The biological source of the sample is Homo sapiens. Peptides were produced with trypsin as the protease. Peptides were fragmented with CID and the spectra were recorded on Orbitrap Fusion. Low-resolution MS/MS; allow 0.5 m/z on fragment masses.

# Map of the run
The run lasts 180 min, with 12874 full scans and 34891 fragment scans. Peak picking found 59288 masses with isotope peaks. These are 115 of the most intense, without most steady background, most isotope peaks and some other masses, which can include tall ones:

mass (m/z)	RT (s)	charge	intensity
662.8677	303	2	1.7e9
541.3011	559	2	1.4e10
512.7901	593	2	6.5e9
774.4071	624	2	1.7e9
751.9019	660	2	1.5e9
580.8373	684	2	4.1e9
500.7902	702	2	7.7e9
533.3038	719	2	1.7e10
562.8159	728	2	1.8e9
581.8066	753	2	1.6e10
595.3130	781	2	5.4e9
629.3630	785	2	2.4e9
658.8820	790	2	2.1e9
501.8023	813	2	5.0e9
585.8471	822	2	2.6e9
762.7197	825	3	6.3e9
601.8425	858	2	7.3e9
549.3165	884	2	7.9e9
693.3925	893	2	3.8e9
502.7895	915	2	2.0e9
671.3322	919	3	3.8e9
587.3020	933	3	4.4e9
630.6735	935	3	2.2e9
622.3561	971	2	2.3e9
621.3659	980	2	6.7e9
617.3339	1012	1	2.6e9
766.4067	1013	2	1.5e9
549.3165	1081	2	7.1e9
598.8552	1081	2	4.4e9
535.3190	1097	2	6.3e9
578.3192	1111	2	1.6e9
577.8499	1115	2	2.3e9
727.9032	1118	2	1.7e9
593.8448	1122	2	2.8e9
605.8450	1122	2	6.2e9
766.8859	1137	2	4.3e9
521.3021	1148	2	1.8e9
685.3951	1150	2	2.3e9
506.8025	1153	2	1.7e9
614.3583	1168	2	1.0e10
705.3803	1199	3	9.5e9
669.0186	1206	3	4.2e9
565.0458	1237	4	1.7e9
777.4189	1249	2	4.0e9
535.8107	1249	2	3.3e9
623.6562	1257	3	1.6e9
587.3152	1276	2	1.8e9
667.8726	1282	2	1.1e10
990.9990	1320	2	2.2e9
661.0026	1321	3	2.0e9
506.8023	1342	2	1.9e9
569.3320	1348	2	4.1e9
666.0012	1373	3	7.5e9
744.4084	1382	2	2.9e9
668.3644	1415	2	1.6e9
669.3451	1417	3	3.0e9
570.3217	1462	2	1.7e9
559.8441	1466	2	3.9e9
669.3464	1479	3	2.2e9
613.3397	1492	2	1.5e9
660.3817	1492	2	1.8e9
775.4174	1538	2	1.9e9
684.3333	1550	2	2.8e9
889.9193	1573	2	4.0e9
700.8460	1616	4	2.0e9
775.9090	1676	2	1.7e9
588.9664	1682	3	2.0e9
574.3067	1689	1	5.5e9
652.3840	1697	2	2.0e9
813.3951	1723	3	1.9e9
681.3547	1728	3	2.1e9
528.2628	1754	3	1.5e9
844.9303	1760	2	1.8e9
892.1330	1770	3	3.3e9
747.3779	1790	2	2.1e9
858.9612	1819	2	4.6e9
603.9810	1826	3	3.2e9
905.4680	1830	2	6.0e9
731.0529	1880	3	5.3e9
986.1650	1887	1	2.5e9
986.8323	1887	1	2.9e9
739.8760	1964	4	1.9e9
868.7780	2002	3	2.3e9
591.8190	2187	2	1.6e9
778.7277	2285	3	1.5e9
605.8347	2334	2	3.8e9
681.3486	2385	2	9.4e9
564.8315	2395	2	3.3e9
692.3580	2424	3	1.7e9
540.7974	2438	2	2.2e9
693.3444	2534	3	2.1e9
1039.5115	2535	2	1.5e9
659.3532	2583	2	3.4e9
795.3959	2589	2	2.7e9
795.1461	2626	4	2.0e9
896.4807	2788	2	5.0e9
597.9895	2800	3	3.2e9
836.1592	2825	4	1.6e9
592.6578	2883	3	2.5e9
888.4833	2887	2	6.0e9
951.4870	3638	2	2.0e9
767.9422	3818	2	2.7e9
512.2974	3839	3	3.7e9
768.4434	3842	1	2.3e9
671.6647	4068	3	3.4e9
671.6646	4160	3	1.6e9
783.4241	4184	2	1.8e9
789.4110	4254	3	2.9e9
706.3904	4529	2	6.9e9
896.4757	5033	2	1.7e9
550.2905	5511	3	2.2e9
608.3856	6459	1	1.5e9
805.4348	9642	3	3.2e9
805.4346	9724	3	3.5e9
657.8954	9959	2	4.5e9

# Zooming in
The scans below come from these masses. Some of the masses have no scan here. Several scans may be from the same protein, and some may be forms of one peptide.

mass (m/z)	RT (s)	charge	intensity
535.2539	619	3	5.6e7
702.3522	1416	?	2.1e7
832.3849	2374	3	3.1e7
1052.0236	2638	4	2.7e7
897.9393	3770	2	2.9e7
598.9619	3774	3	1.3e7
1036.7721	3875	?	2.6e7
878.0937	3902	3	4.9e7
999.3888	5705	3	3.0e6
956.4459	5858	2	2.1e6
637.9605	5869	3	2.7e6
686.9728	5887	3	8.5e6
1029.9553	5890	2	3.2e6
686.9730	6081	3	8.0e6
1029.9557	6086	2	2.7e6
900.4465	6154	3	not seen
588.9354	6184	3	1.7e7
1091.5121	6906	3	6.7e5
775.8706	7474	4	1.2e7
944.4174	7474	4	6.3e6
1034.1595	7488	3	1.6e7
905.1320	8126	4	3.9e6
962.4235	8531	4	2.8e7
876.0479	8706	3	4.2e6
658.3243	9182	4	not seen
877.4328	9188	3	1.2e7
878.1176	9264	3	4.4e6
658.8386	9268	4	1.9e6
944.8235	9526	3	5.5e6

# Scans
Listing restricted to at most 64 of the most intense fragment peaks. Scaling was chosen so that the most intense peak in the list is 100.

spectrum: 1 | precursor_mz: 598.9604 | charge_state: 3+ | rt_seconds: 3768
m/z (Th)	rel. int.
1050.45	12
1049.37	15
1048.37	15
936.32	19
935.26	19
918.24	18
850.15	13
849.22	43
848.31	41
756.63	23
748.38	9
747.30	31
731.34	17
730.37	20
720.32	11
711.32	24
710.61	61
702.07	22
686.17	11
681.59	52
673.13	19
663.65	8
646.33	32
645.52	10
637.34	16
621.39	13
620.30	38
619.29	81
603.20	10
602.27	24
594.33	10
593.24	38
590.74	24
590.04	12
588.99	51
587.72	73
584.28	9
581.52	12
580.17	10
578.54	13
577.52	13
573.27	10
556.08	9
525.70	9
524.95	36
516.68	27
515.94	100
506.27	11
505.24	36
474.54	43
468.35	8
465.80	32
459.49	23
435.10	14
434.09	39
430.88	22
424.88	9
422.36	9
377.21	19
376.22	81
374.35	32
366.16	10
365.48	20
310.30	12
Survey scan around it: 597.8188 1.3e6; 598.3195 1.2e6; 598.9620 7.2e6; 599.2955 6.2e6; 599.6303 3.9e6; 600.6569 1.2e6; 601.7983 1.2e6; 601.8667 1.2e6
Best hit: C[Carbamidomethyl]IC[Carbamidomethyl]PPGYSLQNEK[TMT6plex]
How sure: 0.99
Annotated peaks: 376.22 is y1, 505.24 is y2, 619.29 is y3, 310.30 is y3²⁺, 747.30 is y4, 374.35 is y4²⁺, 430.88 is y5²⁺, 474.54 is y6²⁺, 556.08 is y7²⁺, 584.28 is y8²⁺, 681.59 is y10²⁺, 434.09 is b3, 848.31 is b7, 424.88 is b7²⁺, 935.26 is b8, 468.35 is b8²⁺, 1048.37 is b9, 524.95 is b9²⁺, 588.99 is b10²⁺, 710.61 is b12²⁺, 602.27 is y3-NH3, 730.37 is y4-NH3, 593.24 is parent-H2O³⁺, 377.21 is y1 iso1, 435.10 is b3 iso1, 506.27 is y2 iso1, 603.20 is y3-NH3 iso1, 620.30 is y3 iso1, 748.38 is y4 iso1

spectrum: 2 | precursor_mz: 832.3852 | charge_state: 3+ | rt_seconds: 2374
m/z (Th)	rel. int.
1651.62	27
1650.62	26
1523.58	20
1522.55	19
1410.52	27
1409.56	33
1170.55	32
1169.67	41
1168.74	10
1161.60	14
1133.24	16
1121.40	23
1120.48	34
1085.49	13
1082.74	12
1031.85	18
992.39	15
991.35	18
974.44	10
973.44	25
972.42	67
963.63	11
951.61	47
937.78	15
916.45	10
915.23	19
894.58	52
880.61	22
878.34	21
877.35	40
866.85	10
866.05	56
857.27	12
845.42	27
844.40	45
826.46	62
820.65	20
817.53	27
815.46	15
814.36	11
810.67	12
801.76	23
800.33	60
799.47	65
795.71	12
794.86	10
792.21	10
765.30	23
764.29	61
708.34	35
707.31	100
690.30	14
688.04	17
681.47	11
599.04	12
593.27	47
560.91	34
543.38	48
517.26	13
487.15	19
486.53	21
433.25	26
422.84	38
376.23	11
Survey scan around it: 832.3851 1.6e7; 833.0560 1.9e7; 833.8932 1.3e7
Best hit: [TMT6plex]-TGC[Carbamidomethyl]TDIN[Deamidated]EC[Carbamidomethyl]EIGAHNC[Carbamidomethyl]GK[TMT6plex]
How sure: 0.70
Runners-up: [TMT6plex]-TGC[Carbamidomethyl]TDINEC[Carbamidomethyl]EIGAHNC[Carbamidomethyl]GK[TMT6plex] at M+1, 0.10
Deamidation and a 13C precursor both add about 1 Da.
Annotated peaks (best match): 376.23 is y1, 433.25 is y2, 593.27 is y3, 707.31 is y4, 844.40 is y5, 422.84 is y5²⁺, 972.42 is y7, 1085.49 is y8, 543.38 is y8²⁺, 688.04 is y10²⁺, 1082.74 is y17²⁺, 764.29 is b5, 877.35 is b6, 1523.58 is b11, 894.58 is b14²⁺, 951.61 is b15²⁺, 1031.85 is b16²⁺, 690.30 is y4-NH3, 817.53 is b13-H2O²⁺, 708.34 is y4 iso1, 765.30 is b5 iso1, 845.42 is y5 iso1, 878.34 is b6 iso1, 973.44 is y7 iso1

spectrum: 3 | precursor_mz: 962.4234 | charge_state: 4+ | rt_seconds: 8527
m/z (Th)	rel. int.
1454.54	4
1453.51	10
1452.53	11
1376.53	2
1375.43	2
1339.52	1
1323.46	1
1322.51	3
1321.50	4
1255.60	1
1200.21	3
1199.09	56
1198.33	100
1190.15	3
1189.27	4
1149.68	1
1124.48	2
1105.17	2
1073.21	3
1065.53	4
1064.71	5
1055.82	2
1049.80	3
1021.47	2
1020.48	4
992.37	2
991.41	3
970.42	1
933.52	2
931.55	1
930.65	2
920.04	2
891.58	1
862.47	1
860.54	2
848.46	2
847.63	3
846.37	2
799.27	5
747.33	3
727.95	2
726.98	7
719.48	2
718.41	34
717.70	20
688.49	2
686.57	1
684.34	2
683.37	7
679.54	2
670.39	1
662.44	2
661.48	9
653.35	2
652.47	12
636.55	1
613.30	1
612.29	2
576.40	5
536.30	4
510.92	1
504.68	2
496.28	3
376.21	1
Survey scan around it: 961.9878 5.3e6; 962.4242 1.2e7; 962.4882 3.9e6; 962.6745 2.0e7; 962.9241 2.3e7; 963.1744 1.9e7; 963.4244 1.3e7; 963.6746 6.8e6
Best hit: [TMT6plex]-C[Carbamidomethyl]EDIDEC[Carbamidomethyl]STIPGIC[Carbamidomethyl]EGGEC[Carbamidomethyl]TNTVSSYFC[Carbamidomethyl]K[TMT6plex]
How sure: 0.99
Annotated peaks: 536.30 is y2, 683.37 is y3, 1020.48 is y6, 718.41 is y10²⁺, 1064.71 is y16²⁺, 1198.33 is y19²⁺, 747.33 is b4, 991.41 is b6, 1452.53 is b10, 1321.50 is b9-H2O, 661.48 is b9-H2O²⁺, 684.34 is y3 iso1, 992.37 is b6 iso1, 1021.47 is y6 iso1, 1322.51 is b9-H2O iso1, 1453.51 is b10 iso1

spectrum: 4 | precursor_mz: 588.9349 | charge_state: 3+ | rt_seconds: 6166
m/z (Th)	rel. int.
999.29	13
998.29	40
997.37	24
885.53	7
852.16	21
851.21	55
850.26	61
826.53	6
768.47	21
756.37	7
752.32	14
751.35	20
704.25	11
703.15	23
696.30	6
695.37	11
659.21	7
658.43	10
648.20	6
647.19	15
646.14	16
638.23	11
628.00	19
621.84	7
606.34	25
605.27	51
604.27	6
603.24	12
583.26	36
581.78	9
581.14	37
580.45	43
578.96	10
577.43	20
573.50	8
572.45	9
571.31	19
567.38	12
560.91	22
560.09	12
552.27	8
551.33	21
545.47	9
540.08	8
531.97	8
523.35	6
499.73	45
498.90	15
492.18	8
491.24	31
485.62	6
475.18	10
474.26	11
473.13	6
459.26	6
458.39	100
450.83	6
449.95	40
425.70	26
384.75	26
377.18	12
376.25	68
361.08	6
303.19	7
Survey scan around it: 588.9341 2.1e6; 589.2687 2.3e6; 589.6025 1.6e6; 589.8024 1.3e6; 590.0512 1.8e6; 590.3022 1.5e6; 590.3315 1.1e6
Best hit: C[Carbamidomethyl]EC[Carbamidomethyl]PVGFFYNDK[TMT6plex]
How sure: 0.99
Annotated peaks: 376.25 is y1, 491.24 is y2, 605.27 is y3, 303.19 is y3²⁺, 768.47 is y4, 384.75 is y4²⁺, 458.39 is y5²⁺, 531.97 is y6²⁺, 560.09 is y7²⁺, 658.43 is y9²⁺, 449.95 is b3, 646.14 is b5, 703.15 is b6, 850.26 is b7, 425.70 is b7²⁺, 997.37 is b8, 580.45 is b9²⁺, 638.23 is b10²⁺, 695.37 is b11²⁺, 474.26 is y2-NH3, 751.35 is y4-NH3, 551.33 is y7-H2O²⁺, 583.26 is parent-H2O³⁺, 377.18 is y1 iso1, 450.83 is b3 iso1, 492.18 is y2 iso1, 606.34 is y3 iso1, 704.25 is b6 iso1

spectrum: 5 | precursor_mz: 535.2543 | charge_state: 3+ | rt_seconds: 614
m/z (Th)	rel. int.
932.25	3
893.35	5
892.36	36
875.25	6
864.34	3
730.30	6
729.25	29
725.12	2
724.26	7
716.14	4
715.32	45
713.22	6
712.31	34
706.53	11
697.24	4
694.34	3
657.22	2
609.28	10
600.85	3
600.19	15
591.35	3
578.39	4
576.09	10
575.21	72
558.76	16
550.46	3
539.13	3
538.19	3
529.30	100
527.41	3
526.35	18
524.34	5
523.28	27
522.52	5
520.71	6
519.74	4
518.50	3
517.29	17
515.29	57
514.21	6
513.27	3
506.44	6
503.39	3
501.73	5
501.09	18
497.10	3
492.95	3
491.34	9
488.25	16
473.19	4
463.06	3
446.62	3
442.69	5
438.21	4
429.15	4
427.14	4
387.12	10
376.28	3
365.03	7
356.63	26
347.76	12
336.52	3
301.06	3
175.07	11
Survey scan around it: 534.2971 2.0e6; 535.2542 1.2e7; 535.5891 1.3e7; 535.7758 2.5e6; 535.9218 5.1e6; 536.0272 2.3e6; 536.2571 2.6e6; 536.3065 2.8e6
Best hit: [TMT6plex]-AC[Carbamidomethyl]NPGYHSTPDR
How sure: 0.99
Annotated peaks: 175.07 is y1, 387.12 is y3, 488.25 is y4, 712.31 is y6, 356.63 is y6²⁺, 301.06 is b1, 729.25 is b5, 892.36 is b6, 446.62 is b6²⁺, 558.76 is b8²⁺, 609.28 is b9²⁺, 715.32 is b11²⁺, 347.76 is y6-H2O²⁺, 600.19 is b9-H2O²⁺, 706.53 is b11-H2O²⁺, 515.29 is y9²⁺ or b7²⁺, 575.21 is y5 or b3, 529.30 is parent-H2O³⁺, 713.22 is y6 iso1, 730.30 is b5 iso1, 893.35 is b6 iso1

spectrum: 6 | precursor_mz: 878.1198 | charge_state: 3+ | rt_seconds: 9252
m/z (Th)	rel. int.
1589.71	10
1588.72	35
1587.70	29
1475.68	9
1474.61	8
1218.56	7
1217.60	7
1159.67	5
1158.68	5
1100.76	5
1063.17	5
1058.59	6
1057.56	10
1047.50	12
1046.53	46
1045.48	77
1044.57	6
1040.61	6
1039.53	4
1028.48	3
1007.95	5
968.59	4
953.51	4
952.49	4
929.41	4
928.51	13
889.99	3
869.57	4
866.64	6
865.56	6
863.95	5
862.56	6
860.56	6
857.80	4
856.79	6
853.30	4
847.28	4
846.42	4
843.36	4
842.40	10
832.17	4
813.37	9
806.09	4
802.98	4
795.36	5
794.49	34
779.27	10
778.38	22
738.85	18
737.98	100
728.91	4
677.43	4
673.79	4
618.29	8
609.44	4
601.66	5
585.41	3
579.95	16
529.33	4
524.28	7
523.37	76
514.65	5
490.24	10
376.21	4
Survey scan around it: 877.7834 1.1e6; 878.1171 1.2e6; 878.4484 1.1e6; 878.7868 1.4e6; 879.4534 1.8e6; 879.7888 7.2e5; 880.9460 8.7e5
Best hit: [TMT6plex]-ILEDIDEC[Carbamidomethyl]QELPGLC[Carbamidomethyl]QGGK[TMT6plex]
How sure: 0.99
Annotated peaks: 376.21 is y1, 490.24 is y3, 618.29 is y4, 778.38 is y5, 1045.48 is y8, 523.37 is y8²⁺, 1158.68 is y9, 579.95 is y9²⁺, 585.41 is b3, 813.37 is b5, 928.51 is b6, 1057.56 is b7, 1217.60 is b8, 1474.61 is b10, 737.98 is b10²⁺, 1587.70 is b11, 794.49 is b11²⁺, 1007.95 is b15²⁺, 1028.48 is y8-NH3, 1039.53 is b7-H2O, 728.91 is b10-H2O²⁺, 779.27 is y5 iso1, 929.41 is b6 iso1, 1046.53 is y8 iso1, 1058.59 is b7 iso1, 1159.67 is y9 iso1, 1475.68 is b10 iso1, 1588.72 is b11 iso1

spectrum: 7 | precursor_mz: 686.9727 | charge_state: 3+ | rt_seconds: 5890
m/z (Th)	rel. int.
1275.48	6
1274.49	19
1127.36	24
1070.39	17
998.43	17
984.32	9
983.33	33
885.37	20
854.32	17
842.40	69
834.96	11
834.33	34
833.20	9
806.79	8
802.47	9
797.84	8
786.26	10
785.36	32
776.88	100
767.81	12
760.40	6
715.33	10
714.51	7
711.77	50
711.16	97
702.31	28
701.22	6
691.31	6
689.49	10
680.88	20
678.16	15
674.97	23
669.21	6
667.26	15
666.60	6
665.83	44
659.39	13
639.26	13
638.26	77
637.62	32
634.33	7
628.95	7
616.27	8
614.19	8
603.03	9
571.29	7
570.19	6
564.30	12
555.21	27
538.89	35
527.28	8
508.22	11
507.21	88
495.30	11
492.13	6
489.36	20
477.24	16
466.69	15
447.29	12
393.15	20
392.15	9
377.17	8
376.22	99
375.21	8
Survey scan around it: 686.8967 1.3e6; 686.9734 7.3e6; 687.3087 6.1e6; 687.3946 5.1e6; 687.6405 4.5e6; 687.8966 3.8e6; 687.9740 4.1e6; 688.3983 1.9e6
Best hit: [TMT6plex]-C[Carbamidomethyl]DEGYESGFM[Oxidation]MMK[TMT6plex]
How sure: 0.98
Annotated peaks: 376.22 is y1, 507.21 is y2, 638.26 is y3, 785.36 is y4, 393.15 is y4²⁺, 466.69 is y5²⁺, 495.30 is y6²⁺, 538.89 is y7²⁺, 634.33 is b3, 691.31 is b4, 854.32 is b5, 983.33 is b6, 492.13 is b6²⁺, 1070.39 is b7, 1127.36 is b8, 564.30 is b8²⁺, 1274.49 is b9, 637.62 is b9²⁺, 711.16 is b10²⁺, 776.88 is b11²⁺, 842.40 is b12²⁺, 616.27 is b3-H2O, 555.21 is b8-H2O²⁺, 628.95 is b9-H2O²⁺, 702.31 is b10-H2O²⁺, 767.81 is b11-H2O²⁺, 477.24 is a2, 680.88 is parent-H2O³⁺, 377.17 is y1 iso1, 508.22 is y2 iso1, 639.26 is y3 iso1, 786.26 is y4 iso1, 984.32 is b6 iso1, 1275.48 is b9 iso1

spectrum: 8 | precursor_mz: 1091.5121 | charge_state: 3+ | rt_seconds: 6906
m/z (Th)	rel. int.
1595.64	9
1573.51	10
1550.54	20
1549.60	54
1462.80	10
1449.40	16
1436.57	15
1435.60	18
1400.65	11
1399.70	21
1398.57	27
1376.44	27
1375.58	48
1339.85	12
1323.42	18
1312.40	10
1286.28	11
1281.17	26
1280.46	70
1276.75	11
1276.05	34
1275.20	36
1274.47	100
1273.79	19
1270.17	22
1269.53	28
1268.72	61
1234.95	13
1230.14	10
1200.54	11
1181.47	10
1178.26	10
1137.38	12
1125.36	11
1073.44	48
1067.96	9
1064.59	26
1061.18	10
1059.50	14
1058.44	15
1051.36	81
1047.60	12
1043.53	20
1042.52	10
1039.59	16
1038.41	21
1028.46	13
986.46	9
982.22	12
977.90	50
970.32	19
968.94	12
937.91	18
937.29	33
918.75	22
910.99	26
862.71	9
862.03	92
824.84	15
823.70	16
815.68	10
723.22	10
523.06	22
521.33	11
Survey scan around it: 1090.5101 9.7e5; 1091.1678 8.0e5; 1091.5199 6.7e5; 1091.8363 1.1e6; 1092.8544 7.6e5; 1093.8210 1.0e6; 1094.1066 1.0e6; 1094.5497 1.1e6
Best hit: [TMT6plex]-TC[Carbamidomethyl]VDVNEC[Carbamidomethyl]DLNPNIC[Carbamidomethyl]LSGTC[Carbamidomethyl]ENTK[TMT6plex] at M+1
How sure: 0.40
Annotated peaks: 1038.41 is y7, 1125.36 is y8, 1398.57 is y10, 862.03 is y13²⁺, 918.75 is y14²⁺, 1234.95 is y19²⁺, 1047.60 is b7, 1435.60 is b10, 1549.60 is b11, 823.70 is b12²⁺, 937.29 is b14²⁺, 1276.75 is b20²⁺, 1275.20 is y20-H2O²⁺, 1039.59 is y7 iso1, 1399.70 is y10 iso1, 1436.57 is b10 iso1, 1550.54 is b11 iso1

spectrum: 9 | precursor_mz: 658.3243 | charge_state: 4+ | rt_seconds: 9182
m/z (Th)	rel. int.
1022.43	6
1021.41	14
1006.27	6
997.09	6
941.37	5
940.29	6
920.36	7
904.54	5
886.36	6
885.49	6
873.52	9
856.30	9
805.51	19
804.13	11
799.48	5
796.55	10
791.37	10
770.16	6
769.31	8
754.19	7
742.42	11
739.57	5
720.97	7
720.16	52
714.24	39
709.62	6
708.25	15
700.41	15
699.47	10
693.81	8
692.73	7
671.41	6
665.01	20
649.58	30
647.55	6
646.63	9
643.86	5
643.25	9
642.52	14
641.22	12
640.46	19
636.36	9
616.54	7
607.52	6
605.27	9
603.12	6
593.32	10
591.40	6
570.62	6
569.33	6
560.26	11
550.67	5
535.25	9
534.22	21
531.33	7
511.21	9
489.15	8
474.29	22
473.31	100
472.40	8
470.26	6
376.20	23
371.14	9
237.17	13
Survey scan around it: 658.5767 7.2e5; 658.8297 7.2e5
Best hit: [Acetyl]-SLQYGAEETPLAGSYGAADSFPK[TMT6plex]
How sure: 0.99
Annotated peaks: 376.20 is y1, 473.31 is y2, 237.17 is y2²⁺, 636.36 is y10²⁺, 665.01 is y11²⁺, 700.41 is y12²⁺, 856.30 is y15²⁺, 371.14 is b3, 534.22 is b4, 791.37 is b7, 920.36 is b8, 1021.41 is b9, 671.41 is b13-H2O²⁺, 511.21 is y8²⁺ or b9²⁺, 796.55 is b15-H2O²⁺ or y14-H2O²⁺, 805.51 is y14²⁺ or b15²⁺, 474.29 is y2 iso1, 535.25 is b4 iso1, 1022.43 is b9 iso1

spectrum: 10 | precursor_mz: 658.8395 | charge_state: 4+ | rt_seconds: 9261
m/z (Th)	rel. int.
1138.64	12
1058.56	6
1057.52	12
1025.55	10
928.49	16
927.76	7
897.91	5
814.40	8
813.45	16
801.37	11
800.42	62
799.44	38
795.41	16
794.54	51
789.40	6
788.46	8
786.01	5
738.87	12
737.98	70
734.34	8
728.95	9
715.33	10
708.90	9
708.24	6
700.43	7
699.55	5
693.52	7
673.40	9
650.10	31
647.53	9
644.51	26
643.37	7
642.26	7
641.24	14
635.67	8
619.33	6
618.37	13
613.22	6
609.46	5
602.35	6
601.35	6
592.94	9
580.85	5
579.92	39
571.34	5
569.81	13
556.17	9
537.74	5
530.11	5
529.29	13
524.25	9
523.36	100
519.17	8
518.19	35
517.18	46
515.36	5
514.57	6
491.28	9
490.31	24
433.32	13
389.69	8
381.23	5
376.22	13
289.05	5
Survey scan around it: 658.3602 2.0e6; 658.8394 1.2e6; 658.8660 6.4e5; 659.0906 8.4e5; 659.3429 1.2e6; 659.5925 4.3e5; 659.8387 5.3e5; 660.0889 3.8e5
Same neutral mass as scan 6, at another charge and at about the same time. The peaks in common include scan 6's b7, b10²⁺, b11²⁺, y1, y3, y4, y8²⁺ and y9²⁺.
Best hit: [TMT6plex]-ILEDIDEC[Carbamidomethyl]QELPGLC[Carbamidomethyl]QGGK[TMT6plex]
How sure: 0.99
Annotated peaks: 376.22 is y1, 433.32 is y2, 490.31 is y3, 618.37 is y4, 389.69 is y5²⁺, 523.36 is y8²⁺, 579.92 is y9²⁺, 644.51 is y10²⁺, 788.46 is y12²⁺, 700.43 is b4, 813.45 is b5, 928.49 is b6, 1057.52 is b7, 529.29 is b7²⁺, 673.40 is b9²⁺, 737.98 is b10²⁺, 794.54 is b11²⁺, 601.35 is y4-NH3, 728.95 is b10-H2O²⁺, 491.28 is y3 iso1, 619.33 is y4 iso1, 814.40 is b5 iso1, 1058.56 is b7 iso1

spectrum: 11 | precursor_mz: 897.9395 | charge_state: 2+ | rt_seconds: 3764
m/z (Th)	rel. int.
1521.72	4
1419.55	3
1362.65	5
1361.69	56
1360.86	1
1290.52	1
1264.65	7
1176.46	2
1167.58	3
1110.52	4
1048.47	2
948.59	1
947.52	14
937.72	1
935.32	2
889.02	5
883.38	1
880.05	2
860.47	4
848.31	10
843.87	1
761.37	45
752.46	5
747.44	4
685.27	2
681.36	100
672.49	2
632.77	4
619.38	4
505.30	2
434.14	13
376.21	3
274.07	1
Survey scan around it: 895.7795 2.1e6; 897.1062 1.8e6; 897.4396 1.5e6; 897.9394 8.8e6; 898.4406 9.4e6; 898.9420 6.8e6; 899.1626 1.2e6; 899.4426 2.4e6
The same neutral mass as scan 1, in a different charge state and at about the same time. Recurring here: that scan's b7, b8, b9, y1, y2, y3, y4 and y10²⁺.
Best hit: C[Carbamidomethyl]IC[Carbamidomethyl]PPGYSLQNEK[TMT6plex]
How sure: 0.99
Annotated peaks: 376.21 is y1, 505.30 is y2, 619.38 is y3, 747.44 is y4, 860.47 is y5, 947.52 is y6, 1110.52 is y7, 1167.58 is y8, 1264.65 is y9, 632.77 is y9²⁺, 1361.69 is y10, 681.36 is y10²⁺, 1521.72 is y11, 761.37 is y11²⁺, 274.07 is b2, 434.14 is b3, 685.27 is b6, 848.31 is b7, 935.32 is b8, 1048.47 is b9, 1176.46 is b10, 1290.52 is b11, 1419.55 is b12, 672.49 is y10-H2O²⁺, 752.46 is y11-H2O²⁺, 889.02 is parent-H2O²⁺, 948.59 is y6 iso1, 1362.65 is y10 iso1

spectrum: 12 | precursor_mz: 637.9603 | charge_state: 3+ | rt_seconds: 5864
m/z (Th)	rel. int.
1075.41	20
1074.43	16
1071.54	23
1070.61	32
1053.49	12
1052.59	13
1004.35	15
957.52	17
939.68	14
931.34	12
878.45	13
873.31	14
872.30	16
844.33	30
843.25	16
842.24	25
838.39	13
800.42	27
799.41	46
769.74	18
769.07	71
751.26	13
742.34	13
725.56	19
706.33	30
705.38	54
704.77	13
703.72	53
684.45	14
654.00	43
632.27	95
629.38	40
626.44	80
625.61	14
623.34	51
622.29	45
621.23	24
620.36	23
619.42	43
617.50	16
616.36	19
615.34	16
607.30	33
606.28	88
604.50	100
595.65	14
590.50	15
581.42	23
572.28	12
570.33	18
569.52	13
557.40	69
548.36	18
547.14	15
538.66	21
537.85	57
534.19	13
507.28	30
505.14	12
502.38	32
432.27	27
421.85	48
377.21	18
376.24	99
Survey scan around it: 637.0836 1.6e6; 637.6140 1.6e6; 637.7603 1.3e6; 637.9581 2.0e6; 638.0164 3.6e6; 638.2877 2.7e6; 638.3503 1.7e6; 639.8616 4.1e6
Best hit: [TMT6plex]-C[Carbamidomethyl]YDGFMASEDMK[TMT6plex]
How sure: 0.99
Annotated peaks: 376.24 is y1, 507.28 is y2, 622.29 is y3, 751.26 is y4, 838.39 is y5, 872.30 is b5, 502.38 is b6²⁺, 1074.43 is b7, 537.85 is b7²⁺, 581.42 is b8²⁺, 703.72 is b10²⁺, 769.07 is b11²⁺, 632.27 is parent-H2O³⁺, 377.21 is y1 iso1

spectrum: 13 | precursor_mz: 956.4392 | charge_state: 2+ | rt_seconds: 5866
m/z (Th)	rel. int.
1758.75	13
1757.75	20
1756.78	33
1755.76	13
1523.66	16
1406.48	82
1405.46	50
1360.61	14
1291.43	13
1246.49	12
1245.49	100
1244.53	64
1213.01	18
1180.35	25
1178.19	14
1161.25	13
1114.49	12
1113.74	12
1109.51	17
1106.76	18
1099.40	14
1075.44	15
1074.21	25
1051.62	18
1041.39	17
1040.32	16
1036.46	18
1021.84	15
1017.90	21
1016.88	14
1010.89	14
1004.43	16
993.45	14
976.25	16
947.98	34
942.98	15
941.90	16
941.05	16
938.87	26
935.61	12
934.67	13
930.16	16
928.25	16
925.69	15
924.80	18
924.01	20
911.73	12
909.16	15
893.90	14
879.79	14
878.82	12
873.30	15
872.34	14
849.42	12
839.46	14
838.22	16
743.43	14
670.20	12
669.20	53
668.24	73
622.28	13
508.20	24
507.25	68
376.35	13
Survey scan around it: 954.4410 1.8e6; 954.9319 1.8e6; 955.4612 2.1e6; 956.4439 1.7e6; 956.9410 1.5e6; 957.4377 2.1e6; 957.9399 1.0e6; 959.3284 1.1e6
Same neutral mass as scan 12, at another charge and at about the same time. Shared peaks include scan 12's b5, y1, y2, y3 and y5.
Best hit: [TMT6plex]-C[Carbamidomethyl]YDGFMASEDMK[TMT6plex]
How sure: 0.99
Annotated peaks: 376.35 is y1, 507.25 is y2, 622.28 is y3, 838.22 is y5, 1040.32 is y7, 1244.53 is y9, 668.24 is b3, 872.34 is b5, 1405.46 is b10, 508.20 is y2 iso1

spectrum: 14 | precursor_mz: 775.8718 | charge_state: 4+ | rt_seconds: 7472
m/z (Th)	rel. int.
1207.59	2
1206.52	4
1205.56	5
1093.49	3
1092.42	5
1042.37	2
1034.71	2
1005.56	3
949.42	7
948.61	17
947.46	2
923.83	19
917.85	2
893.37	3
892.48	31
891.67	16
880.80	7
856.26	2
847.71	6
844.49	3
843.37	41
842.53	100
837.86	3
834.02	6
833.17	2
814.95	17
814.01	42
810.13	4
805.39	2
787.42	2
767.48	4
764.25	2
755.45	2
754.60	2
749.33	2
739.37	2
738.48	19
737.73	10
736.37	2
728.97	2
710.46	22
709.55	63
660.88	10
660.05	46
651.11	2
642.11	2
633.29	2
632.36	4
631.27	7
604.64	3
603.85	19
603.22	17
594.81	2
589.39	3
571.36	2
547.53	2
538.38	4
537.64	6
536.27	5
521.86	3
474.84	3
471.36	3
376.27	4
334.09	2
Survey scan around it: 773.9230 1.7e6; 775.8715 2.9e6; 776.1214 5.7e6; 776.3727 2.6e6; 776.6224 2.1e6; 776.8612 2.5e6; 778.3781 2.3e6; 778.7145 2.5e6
Best hit: [TMT6plex]-QIC[Carbamidomethyl]PYGSGIIVGPDDSAVDM[Oxidation]DEC[Carbamidomethyl]K[TMT6plex]
How sure: 0.99
Annotated peaks: 376.27 is y1, 536.27 is y2, 1042.37 is y6, 521.86 is y6²⁺, 571.36 is y7²⁺, 814.01 is y12²⁺, 842.53 is y13²⁺, 471.36 is b2, 631.27 is b3, 1092.42 is b8, 1205.56 is b9, 660.05 is b10²⁺, 709.55 is b11²⁺, 737.73 is b12²⁺, 603.22 is a3, 891.67 is y14²⁺ or b5, 948.61 is y15²⁺ or b6, 1093.49 is b8 iso1, 1206.52 is b9 iso1

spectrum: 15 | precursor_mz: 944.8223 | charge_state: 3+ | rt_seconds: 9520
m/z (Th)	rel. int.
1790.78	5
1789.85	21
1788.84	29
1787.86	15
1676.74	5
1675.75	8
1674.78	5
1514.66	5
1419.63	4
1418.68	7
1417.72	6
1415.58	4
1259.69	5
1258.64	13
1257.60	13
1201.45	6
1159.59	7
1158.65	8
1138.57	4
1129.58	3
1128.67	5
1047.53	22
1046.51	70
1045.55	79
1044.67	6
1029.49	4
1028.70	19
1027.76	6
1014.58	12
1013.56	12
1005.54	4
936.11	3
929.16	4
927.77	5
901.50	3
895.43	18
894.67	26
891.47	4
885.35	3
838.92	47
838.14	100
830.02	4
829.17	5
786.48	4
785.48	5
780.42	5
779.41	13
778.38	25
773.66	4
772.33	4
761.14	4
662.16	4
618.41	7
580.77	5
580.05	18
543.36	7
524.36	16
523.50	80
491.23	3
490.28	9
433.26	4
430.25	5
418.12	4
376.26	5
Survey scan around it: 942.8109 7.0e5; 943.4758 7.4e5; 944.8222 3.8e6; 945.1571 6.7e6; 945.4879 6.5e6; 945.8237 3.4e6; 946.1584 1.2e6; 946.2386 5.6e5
Compared with scan 6, this peptide measures about 200.11 Da heavier. The peaks in common include scan 6's y1, y3, y4, y5, y8, y8²⁺, y9 and y9²⁺. Shifted by that mass: scan 6's b3 to 785.48 (b5 here), b5 to 1013.56 (b7 here), b6 to 1128.67 (b8 here), b7 to 1257.60 (b9 here), b8 to 1417.72 (b10 here).
Best hit: [TMT6plex]-TVILEDIDEC[Carbamidomethyl]QELPGLC[Carbamidomethyl]QGGK[TMT6plex]
How sure: 0.99
Annotated peaks: 376.26 is y1, 433.26 is y2, 490.28 is y3, 618.41 is y4, 778.38 is y5, 891.47 is y6, 1045.55 is y8, 523.50 is y8²⁺, 1158.65 is y9, 580.05 is y9²⁺, 430.25 is b2, 543.36 is b3, 785.48 is b5, 1013.56 is b7, 1128.67 is b8, 1257.60 is b9, 1417.72 is b10, 1674.78 is b12, 838.14 is b12²⁺, 1787.86 is b13, 894.67 is b13²⁺, 901.50 is y14-H2O²⁺, 491.23 is y3 iso1, 779.41 is y5 iso1, 1129.58 is b8 iso1, 1258.64 is b9 iso1

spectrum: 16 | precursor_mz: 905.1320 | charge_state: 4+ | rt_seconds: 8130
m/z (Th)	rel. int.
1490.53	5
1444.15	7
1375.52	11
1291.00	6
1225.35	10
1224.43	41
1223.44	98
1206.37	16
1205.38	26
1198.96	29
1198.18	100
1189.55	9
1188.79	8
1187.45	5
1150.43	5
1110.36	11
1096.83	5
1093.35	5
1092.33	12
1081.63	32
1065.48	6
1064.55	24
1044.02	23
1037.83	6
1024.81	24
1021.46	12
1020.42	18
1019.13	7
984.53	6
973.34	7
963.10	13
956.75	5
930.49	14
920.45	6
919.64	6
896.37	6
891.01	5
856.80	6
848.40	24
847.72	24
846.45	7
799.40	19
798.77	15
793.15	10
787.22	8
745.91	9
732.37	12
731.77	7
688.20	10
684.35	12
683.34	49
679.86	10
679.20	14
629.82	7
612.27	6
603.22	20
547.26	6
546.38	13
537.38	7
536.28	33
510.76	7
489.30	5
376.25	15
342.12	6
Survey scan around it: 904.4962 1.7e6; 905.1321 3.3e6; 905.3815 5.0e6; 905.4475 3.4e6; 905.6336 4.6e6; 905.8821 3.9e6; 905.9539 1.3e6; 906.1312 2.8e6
Compared with scan 3, the neutral mass is about 229.17 Da lighter. Recurring here: that scan's y2, y3, y6, y16²⁺ and y19²⁺. Moved by the same mass: scan 3's b10 to 1223.44.
Best hit: C[Carbamidomethyl]EDIDEC[Carbamidomethyl]STIPGIC[Carbamidomethyl]EGGEC[Carbamidomethyl]TNTVSSYFC[Carbamidomethyl]K[TMT6plex]
How sure: 0.90
Annotated peaks: 376.25 is y1, 536.28 is y2, 683.34 is y3, 342.12 is y3²⁺, 846.45 is y4, 1020.42 is y6, 510.76 is y6²⁺, 984.53 is y15²⁺, 1064.55 is y16²⁺, 1198.18 is y19²⁺, 1110.36 is b9, 1223.44 is b10, 1490.53 is b13, 745.91 is b13²⁺, 1205.38 is b10-H2O, 1092.33 is b9-H2O or b19²⁺, 537.38 is y2 iso1, 684.35 is y3 iso1, 1021.46 is y6 iso1, 1206.37 is b10-H2O iso1, 1224.43 is b10 iso1

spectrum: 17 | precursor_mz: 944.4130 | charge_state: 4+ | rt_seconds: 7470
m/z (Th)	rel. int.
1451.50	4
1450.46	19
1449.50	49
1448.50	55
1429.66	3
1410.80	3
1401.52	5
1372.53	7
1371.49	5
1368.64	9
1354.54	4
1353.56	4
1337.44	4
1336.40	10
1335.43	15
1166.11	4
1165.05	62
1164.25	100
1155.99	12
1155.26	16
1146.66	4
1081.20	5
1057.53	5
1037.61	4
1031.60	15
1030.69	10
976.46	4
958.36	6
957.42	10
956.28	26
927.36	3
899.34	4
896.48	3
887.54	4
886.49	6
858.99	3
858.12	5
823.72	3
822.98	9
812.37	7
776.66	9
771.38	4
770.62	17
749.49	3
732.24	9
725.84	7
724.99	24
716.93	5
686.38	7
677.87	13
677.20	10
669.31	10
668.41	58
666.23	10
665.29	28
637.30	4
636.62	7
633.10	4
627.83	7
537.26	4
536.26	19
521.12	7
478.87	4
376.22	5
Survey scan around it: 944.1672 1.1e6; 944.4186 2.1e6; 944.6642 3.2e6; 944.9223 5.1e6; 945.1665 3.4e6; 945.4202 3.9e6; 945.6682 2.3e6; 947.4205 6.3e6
Best hit: TGAC[Carbamidomethyl]QDVDEC[Carbamidomethyl]QAIPGLC[Carbamidomethyl]QGGNC[Carbamidomethyl]INTVGSFEC[Carbamidomethyl]K[TMT6plex]
How sure: 0.90
Annotated peaks: 376.22 is y1, 536.26 is y2, 665.29 is y3, 812.37 is y4, 899.34 is y5, 956.28 is y6, 478.87 is y6²⁺, 886.49 is y14²⁺, 1164.25 is y19²⁺, 633.10 is b6, 732.24 is b7, 976.46 is b9, 1335.43 is b12, 668.41 is b12²⁺, 1448.50 is b13, 1429.66 is b27-H2O²⁺, 1030.69 is y16²⁺ or b19²⁺, 537.26 is y2 iso1, 666.23 is y3 iso1, 957.42 is y6 iso1, 1336.40 is b12 iso1, 1449.50 is b13 iso1

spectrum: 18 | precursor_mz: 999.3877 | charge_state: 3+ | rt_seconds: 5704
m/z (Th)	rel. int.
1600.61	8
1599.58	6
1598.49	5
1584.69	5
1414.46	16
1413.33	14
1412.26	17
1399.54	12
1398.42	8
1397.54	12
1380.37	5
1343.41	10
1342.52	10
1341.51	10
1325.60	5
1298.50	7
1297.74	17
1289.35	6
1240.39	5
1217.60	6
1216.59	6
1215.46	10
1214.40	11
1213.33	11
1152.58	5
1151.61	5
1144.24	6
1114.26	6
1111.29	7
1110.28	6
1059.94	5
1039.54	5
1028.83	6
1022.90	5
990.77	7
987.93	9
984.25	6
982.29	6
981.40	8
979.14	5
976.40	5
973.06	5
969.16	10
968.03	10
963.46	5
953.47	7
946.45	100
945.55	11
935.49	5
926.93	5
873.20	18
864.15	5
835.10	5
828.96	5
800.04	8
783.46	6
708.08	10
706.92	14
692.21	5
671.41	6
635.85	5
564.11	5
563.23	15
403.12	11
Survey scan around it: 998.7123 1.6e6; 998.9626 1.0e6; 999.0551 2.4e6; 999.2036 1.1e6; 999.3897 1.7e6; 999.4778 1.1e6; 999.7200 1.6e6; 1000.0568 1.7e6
Best hit: [TMT6plex]-MDAC[Carbamidomethyl]C[Carbamidomethyl]C[Carbamidomethyl]SVGAAWGTEEC[Carbamidomethyl]EEC[Carbamidomethyl]PMR at M+1
How sure: 0.85
Annotated peaks: 403.12 is y3, 563.23 is y4, 692.21 is y5, 981.40 is y7, 1110.28 is y8, 1397.54 is y11, 1114.26 is b7, 1213.33 is b8, 1341.51 is b10, 706.92 is b11²⁺, 1598.49 is b12, 800.04 is b12²⁺, 1152.58 is b18²⁺, 564.11 is y4 iso1, 982.29 is y7 iso1, 1342.52 is b10 iso1, 1398.42 is y11 iso1, 1599.58 is b12 iso1

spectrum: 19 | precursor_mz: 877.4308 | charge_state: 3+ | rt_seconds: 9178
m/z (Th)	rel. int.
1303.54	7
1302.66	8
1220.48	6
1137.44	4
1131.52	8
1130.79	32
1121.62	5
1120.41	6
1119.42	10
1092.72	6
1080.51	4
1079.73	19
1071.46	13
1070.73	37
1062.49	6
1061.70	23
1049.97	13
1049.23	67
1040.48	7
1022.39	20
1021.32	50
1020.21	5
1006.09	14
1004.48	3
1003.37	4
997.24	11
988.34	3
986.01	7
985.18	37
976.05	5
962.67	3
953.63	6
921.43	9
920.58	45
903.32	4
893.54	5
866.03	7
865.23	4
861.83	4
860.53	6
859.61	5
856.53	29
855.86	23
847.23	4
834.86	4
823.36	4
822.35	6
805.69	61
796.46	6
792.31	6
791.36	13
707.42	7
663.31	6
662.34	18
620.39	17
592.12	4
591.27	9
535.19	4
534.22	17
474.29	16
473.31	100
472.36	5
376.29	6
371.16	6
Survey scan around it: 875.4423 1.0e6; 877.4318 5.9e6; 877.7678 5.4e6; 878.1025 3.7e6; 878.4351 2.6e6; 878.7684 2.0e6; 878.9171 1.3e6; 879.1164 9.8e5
The same neutral mass as scan 9, in a different charge state and at about the same time. The peaks in common include that scan's b3, b4, b7, b9, y1, y2 and y15²⁺.
Best hit: [Acetyl]-SLQYGAEETPLAGSYGAADSFPK[TMT6plex]
How sure: 0.99
Annotated peaks: 376.29 is y1, 473.31 is y2, 620.39 is y3, 707.42 is y4, 893.54 is y6, 855.86 is y15²⁺, 920.58 is y16²⁺, 985.18 is y17²⁺, 1049.23 is y19²⁺, 1130.79 is y20²⁺, 371.16 is b3, 534.22 is b4, 591.27 is b5, 662.34 is b6, 791.36 is b7, 1021.32 is b9, 1302.66 is b12, 1006.09 is b20²⁺, 1079.73 is b21²⁺, 903.32 is b8-NH3, 860.53 is b17-H2O²⁺, 997.24 is b20-H2O²⁺, 1070.73 is b21-H2O²⁺, 805.69 is y14²⁺ or b15²⁺, 474.29 is y2 iso1, 535.19 is b4 iso1, 592.12 is b5 iso1, 663.31 is b6 iso1, 792.31 is b7 iso1, 1022.39 is b9 iso1, 1303.54 is b12 iso1

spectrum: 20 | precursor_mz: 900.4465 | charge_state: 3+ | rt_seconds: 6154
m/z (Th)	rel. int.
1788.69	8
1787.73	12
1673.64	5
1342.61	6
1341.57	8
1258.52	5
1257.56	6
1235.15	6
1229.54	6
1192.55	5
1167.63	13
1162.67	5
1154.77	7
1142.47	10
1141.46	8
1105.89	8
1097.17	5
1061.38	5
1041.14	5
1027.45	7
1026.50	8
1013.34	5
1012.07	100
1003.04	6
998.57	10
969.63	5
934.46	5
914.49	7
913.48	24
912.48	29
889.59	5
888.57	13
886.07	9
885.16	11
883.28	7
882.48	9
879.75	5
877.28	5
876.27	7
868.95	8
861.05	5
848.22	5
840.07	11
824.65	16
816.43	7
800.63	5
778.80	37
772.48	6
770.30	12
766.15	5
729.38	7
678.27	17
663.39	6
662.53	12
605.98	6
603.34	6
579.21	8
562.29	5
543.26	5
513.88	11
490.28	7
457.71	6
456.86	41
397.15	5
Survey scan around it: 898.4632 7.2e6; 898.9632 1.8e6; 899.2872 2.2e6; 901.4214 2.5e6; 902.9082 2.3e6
Best hit: [TMT6plex]-SLEYC[Carbamidomethyl]STASIDSEN[Deamidated]PPDLNK[TMT6plex]
How sure: 0.25
Runners-up: [TMT6plex]-SLEYC[Carbamidomethyl]STASIDSENPPDLNK[TMT6plex] at M+1, 0.10
Deamidation and a 13C precursor both add about 1 Da.
Annotated peaks (best match): 490.28 is y2, 603.34 is y3, 912.48 is y6, 456.86 is y6²⁺, 882.48 is b5, 1141.46 is b8, 1341.57 is b10, 772.48 is b12²⁺, 1787.73 is b14, 1105.89 is b18²⁺, 1162.67 is b19²⁺, 662.53 is b10-H2O²⁺, 885.16 is b14-H2O²⁺, 1342.61 is b10 iso1, 1788.69 is b14 iso1

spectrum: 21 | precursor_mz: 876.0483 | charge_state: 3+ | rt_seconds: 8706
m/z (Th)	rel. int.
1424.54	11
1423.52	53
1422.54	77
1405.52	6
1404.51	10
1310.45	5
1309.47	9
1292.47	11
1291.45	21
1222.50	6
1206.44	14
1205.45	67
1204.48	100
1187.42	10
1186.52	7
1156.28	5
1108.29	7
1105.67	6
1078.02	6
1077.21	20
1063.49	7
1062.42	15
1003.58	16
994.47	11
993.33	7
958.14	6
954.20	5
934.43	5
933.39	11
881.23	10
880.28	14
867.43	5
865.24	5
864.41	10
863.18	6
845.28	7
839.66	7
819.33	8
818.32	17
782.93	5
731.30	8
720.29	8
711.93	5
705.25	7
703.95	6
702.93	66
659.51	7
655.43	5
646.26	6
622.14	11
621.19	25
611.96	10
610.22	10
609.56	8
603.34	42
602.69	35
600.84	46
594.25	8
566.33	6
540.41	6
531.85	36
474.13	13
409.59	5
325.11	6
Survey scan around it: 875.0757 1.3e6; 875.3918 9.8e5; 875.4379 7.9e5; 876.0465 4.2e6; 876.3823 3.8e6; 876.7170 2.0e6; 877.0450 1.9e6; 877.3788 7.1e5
Best hit: [TMT6plex]-AC[Carbamidomethyl]EDIDEC[Carbamidomethyl]SLPNIC[Carbamidomethyl]VFGTC[Carbamidomethyl]H
How sure: 0.99
Annotated peaks: 474.13 is y4, 621.19 is y5, 720.29 is y6, 880.28 is y7, 993.33 is y8, 1204.48 is y10, 602.69 is y10²⁺, 659.51 is y11²⁺, 702.93 is y12²⁺, 782.93 is y13²⁺, 705.25 is b4, 818.32 is b5, 933.39 is b6, 1062.42 is b7, 531.85 is b7²⁺, 1222.50 is b8, 611.96 is b8²⁺, 1309.47 is b9, 1422.54 is b10, 711.93 is b10²⁺, 1003.58 is b15²⁺, 1077.21 is b16²⁺, 1105.67 is b17²⁺, 1186.52 is y10-H2O, 1187.42 is y10-NH3, 1291.45 is b9-H2O, 994.47 is b15-H2O²⁺, 1404.51 is y12 or b10-H2O, 622.14 is y5 iso1, 819.33 is b5 iso1, 881.23 is y7 iso1, 934.43 is b6 iso1, 1063.49 is b7 iso1, 1205.45 is y10 iso1, 1292.47 is b9-H2O iso1, 1310.45 is b9 iso1, 1423.52 is b10 iso1

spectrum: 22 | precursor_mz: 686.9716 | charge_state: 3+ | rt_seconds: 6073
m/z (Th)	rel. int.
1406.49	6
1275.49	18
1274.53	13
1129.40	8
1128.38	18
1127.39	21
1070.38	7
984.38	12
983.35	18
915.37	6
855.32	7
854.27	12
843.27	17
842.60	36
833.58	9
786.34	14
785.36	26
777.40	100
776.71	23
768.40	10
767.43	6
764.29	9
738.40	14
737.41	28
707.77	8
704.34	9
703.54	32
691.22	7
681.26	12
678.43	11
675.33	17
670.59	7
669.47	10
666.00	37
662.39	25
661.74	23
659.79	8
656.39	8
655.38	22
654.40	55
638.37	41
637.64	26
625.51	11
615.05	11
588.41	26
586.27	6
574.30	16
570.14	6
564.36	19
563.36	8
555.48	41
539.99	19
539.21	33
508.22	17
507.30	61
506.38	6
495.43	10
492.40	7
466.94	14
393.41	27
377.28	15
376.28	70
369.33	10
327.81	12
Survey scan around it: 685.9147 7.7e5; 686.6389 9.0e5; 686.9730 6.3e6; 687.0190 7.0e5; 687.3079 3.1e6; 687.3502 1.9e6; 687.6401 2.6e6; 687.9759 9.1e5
The same precursor as scan 7, but 3 min later. A modification may sit on another residue here, which would move the fragments between the two sites. The peaks in common include scan 7's b12²⁺, y1, y2, y4, y4²⁺, y5²⁺, y6²⁺ and y7²⁺.
Best hit: [TMT6plex]-C[Carbamidomethyl]DEGYESGFMM[Oxidation]MK[TMT6plex]
How sure: 0.90
Runners-up: [TMT6plex]-C[Carbamidomethyl]DEGYESGFM[Oxidation]MMK[TMT6plex], 0.10
Same sequence; the site is what is uncertain.
Annotated peaks (best match): 376.28 is y1, 507.30 is y2, 654.40 is y3, 327.81 is y3²⁺, 785.36 is y4, 393.41 is y4²⁺, 466.94 is y5²⁺, 495.43 is y6²⁺, 539.21 is y7²⁺, 691.22 is b4, 854.27 is b5, 983.35 is b6, 492.40 is b6²⁺, 1070.38 is b7, 1127.39 is b8, 564.36 is b8²⁺, 1274.53 is b9, 637.64 is b9²⁺, 703.54 is b10²⁺, 776.71 is b11²⁺, 842.60 is b12²⁺, 767.43 is y4-H2O, 915.37 is y5-NH3, 555.48 is b8-H2O²⁺, 681.26 is parent-H2O³⁺, 377.28 is y1 iso1, 508.22 is y2 iso1, 655.38 is y3 iso1, 786.34 is y4 iso1, 855.32 is b5 iso1, 984.38 is b6 iso1, 1128.38 is b8 iso1

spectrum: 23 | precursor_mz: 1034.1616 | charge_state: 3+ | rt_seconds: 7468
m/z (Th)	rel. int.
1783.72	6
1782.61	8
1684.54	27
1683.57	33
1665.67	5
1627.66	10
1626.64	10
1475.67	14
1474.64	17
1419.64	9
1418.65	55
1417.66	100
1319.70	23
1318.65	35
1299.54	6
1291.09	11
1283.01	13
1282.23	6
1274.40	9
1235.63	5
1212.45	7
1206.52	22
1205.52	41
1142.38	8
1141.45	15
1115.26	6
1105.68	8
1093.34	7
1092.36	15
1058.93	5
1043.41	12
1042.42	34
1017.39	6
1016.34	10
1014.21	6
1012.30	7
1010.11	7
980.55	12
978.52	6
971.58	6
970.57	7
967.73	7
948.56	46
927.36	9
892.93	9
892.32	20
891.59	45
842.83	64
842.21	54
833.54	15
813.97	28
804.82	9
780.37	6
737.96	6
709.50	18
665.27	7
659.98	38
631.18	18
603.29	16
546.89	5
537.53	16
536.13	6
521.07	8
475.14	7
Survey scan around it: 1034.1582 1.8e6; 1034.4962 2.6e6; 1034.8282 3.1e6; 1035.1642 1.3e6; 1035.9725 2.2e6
The same neutral mass as scan 14, in a different charge state and at about the same time. Recurring here: scan 14's b9, b10²⁺, b11²⁺, b12²⁺, y2, y6, y12²⁺ and y13²⁺.
Best hit: [TMT6plex]-QIC[Carbamidomethyl]PYGSGIIVGPDDSAVDM[Oxidation]DEC[Carbamidomethyl]K[TMT6plex]
How sure: 0.99
Annotated peaks: 536.13 is y2, 665.27 is y3, 780.37 is y4, 927.36 is y5, 1042.42 is y6, 1141.45 is y7, 1212.45 is y8, 1299.54 is y9, 1626.64 is y12, 813.97 is y12²⁺, 1683.57 is y13, 842.83 is y13²⁺, 1782.61 is y14, 948.56 is y15²⁺, 1105.68 is y19²⁺, 1235.63 is y21²⁺, 631.18 is b3, 1092.36 is b8, 1205.52 is b9, 1318.65 is b10, 659.98 is b10²⁺, 1417.66 is b11, 709.50 is b11²⁺, 1474.64 is b12, 737.96 is b12²⁺, 980.55 is b17²⁺, 1283.01 is b22²⁺, 804.82 is y12-H2O²⁺, 1665.67 is y13-H2O, 833.54 is y13-H2O²⁺, 603.29 is a3 or b9²⁺, 891.59 is y14²⁺ or b5, 1043.41 is y6 iso1, 1093.34 is b8 iso1, 1142.38 is y7 iso1, 1206.52 is b9 iso1, 1319.70 is b10 iso1, 1418.65 is b11 iso1, 1475.67 is b12 iso1, 1627.66 is y12 iso1, 1684.54 is y13 iso1, 1783.72 is y14 iso1

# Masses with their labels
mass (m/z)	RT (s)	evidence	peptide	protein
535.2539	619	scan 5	[TMT6plex]-AC[Carbamidomethyl]NPGYHSTPDR	FBN1
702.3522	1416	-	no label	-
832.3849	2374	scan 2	[TMT6plex]-TGC[Carbamidomethyl]TDIN[Deamidated]EC[Carbamidomethyl]EIGAHNC[Carbamidomethyl]GK[TMT6plex] (uncertain)	FBN1, if the peptide is right
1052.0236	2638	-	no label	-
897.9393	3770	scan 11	C[Carbamidomethyl]IC[Carbamidomethyl]PPGYSLQNEK[TMT6plex]	FBN1
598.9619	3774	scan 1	C[Carbamidomethyl]IC[Carbamidomethyl]PPGYSLQNEK[TMT6plex]	FBN1
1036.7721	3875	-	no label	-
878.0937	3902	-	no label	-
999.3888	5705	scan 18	[TMT6plex]-MDAC[Carbamidomethyl]C[Carbamidomethyl]C[Carbamidomethyl]SVGAAWGTEEC[Carbamidomethyl]EEC[Carbamidomethyl]PMR at M+1	FBN1
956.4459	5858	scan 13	[TMT6plex]-C[Carbamidomethyl]YDGFMASEDMK[TMT6plex]	FBN1
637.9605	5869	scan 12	[TMT6plex]-C[Carbamidomethyl]YDGFMASEDMK[TMT6plex]	FBN1
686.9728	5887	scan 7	[TMT6plex]-C[Carbamidomethyl]DEGYESGFM[Oxidation]MMK[TMT6plex]	FBN1
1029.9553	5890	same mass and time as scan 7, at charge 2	[TMT6plex]-C[Carbamidomethyl]DEGYESGFM[Oxidation]MMK[TMT6plex]	FBN1
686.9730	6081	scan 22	[TMT6plex]-C[Carbamidomethyl]DEGYESGFMM[Oxidation]MK[TMT6plex] (site uncertain)	FBN1
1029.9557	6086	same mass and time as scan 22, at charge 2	[TMT6plex]-C[Carbamidomethyl]DEGYESGFMM[Oxidation]MK[TMT6plex] (site uncertain)	FBN1
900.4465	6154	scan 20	[TMT6plex]-SLEYC[Carbamidomethyl]STASIDSEN[Deamidated]PPDLNK[TMT6plex] (only a guess)	PRKDC, if the peptide is right
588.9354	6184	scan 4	C[Carbamidomethyl]EC[Carbamidomethyl]PVGFFYNDK[TMT6plex]	FBN1
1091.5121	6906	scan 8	[TMT6plex]-TC[Carbamidomethyl]VDVNEC[Carbamidomethyl]DLNPNIC[Carbamidomethyl]LSGTC[Carbamidomethyl]ENTK[TMT6plex] at M+1 (only a guess)	FBN1, if the peptide is right
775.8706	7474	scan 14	[TMT6plex]-QIC[Carbamidomethyl]PYGSGIIVGPDDSAVDM[Oxidation]DEC[Carbamidomethyl]K[TMT6plex]	FBN1
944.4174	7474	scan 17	TGAC[Carbamidomethyl]QDVDEC[Carbamidomethyl]QAIPGLC[Carbamidomethyl]QGGNC[Carbamidomethyl]INTVGSFEC[Carbamidomethyl]K[TMT6plex]	FBN1
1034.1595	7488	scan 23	[TMT6plex]-QIC[Carbamidomethyl]PYGSGIIVGPDDSAVDM[Oxidation]DEC[Carbamidomethyl]K[TMT6plex]	FBN1
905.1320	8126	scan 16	C[Carbamidomethyl]EDIDEC[Carbamidomethyl]STIPGIC[Carbamidomethyl]EGGEC[Carbamidomethyl]TNTVSSYFC[Carbamidomethyl]K[TMT6plex]	FBN1
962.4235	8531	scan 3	[TMT6plex]-C[Carbamidomethyl]EDIDEC[Carbamidomethyl]STIPGIC[Carbamidomethyl]EGGEC[Carbamidomethyl]TNTVSSYFC[Carbamidomethyl]K[TMT6plex]	FBN1
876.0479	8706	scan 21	[TMT6plex]-AC[Carbamidomethyl]EDIDEC[Carbamidomethyl]SLPNIC[Carbamidomethyl]VFGTC[Carbamidomethyl]H	FBN1
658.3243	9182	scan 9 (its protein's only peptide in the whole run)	[Acetyl]-SLQYGAEETPLAGSYGAADSFPK[TMT6plex]	RRAGC (rests on one peptide)
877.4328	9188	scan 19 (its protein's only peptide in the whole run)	[Acetyl]-SLQYGAEETPLAGSYGAADSFPK[TMT6plex]	RRAGC (rests on one peptide)
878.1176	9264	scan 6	[TMT6plex]-ILEDIDEC[Carbamidomethyl]QELPGLC[Carbamidomethyl]QGGK[TMT6plex]	FBN1
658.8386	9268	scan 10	[TMT6plex]-ILEDIDEC[Carbamidomethyl]QELPGLC[Carbamidomethyl]QGGK[TMT6plex]	FBN1
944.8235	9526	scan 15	[TMT6plex]-TVILEDIDEC[Carbamidomethyl]QELPGLC[Carbamidomethyl]QGGK[TMT6plex]	FBN1

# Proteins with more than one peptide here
- Scans 1, 3, 4, 5, 6, 7, 10, 11, 12, 13, 14, 15, 16, 17, 18, 21, 22 and 23: 12 peptides of Fibrillin-1 (FBN1, P35555). These scans cover residues 241-272, 286-314, 977-999, 1097-1109, 1181-1192, 1265-1276, 1443-1462, 1601-1621, 1791-1802, 1998-2010 and 2109-2132 of its 2871 residues. Scans 2 and 8 may belong here too.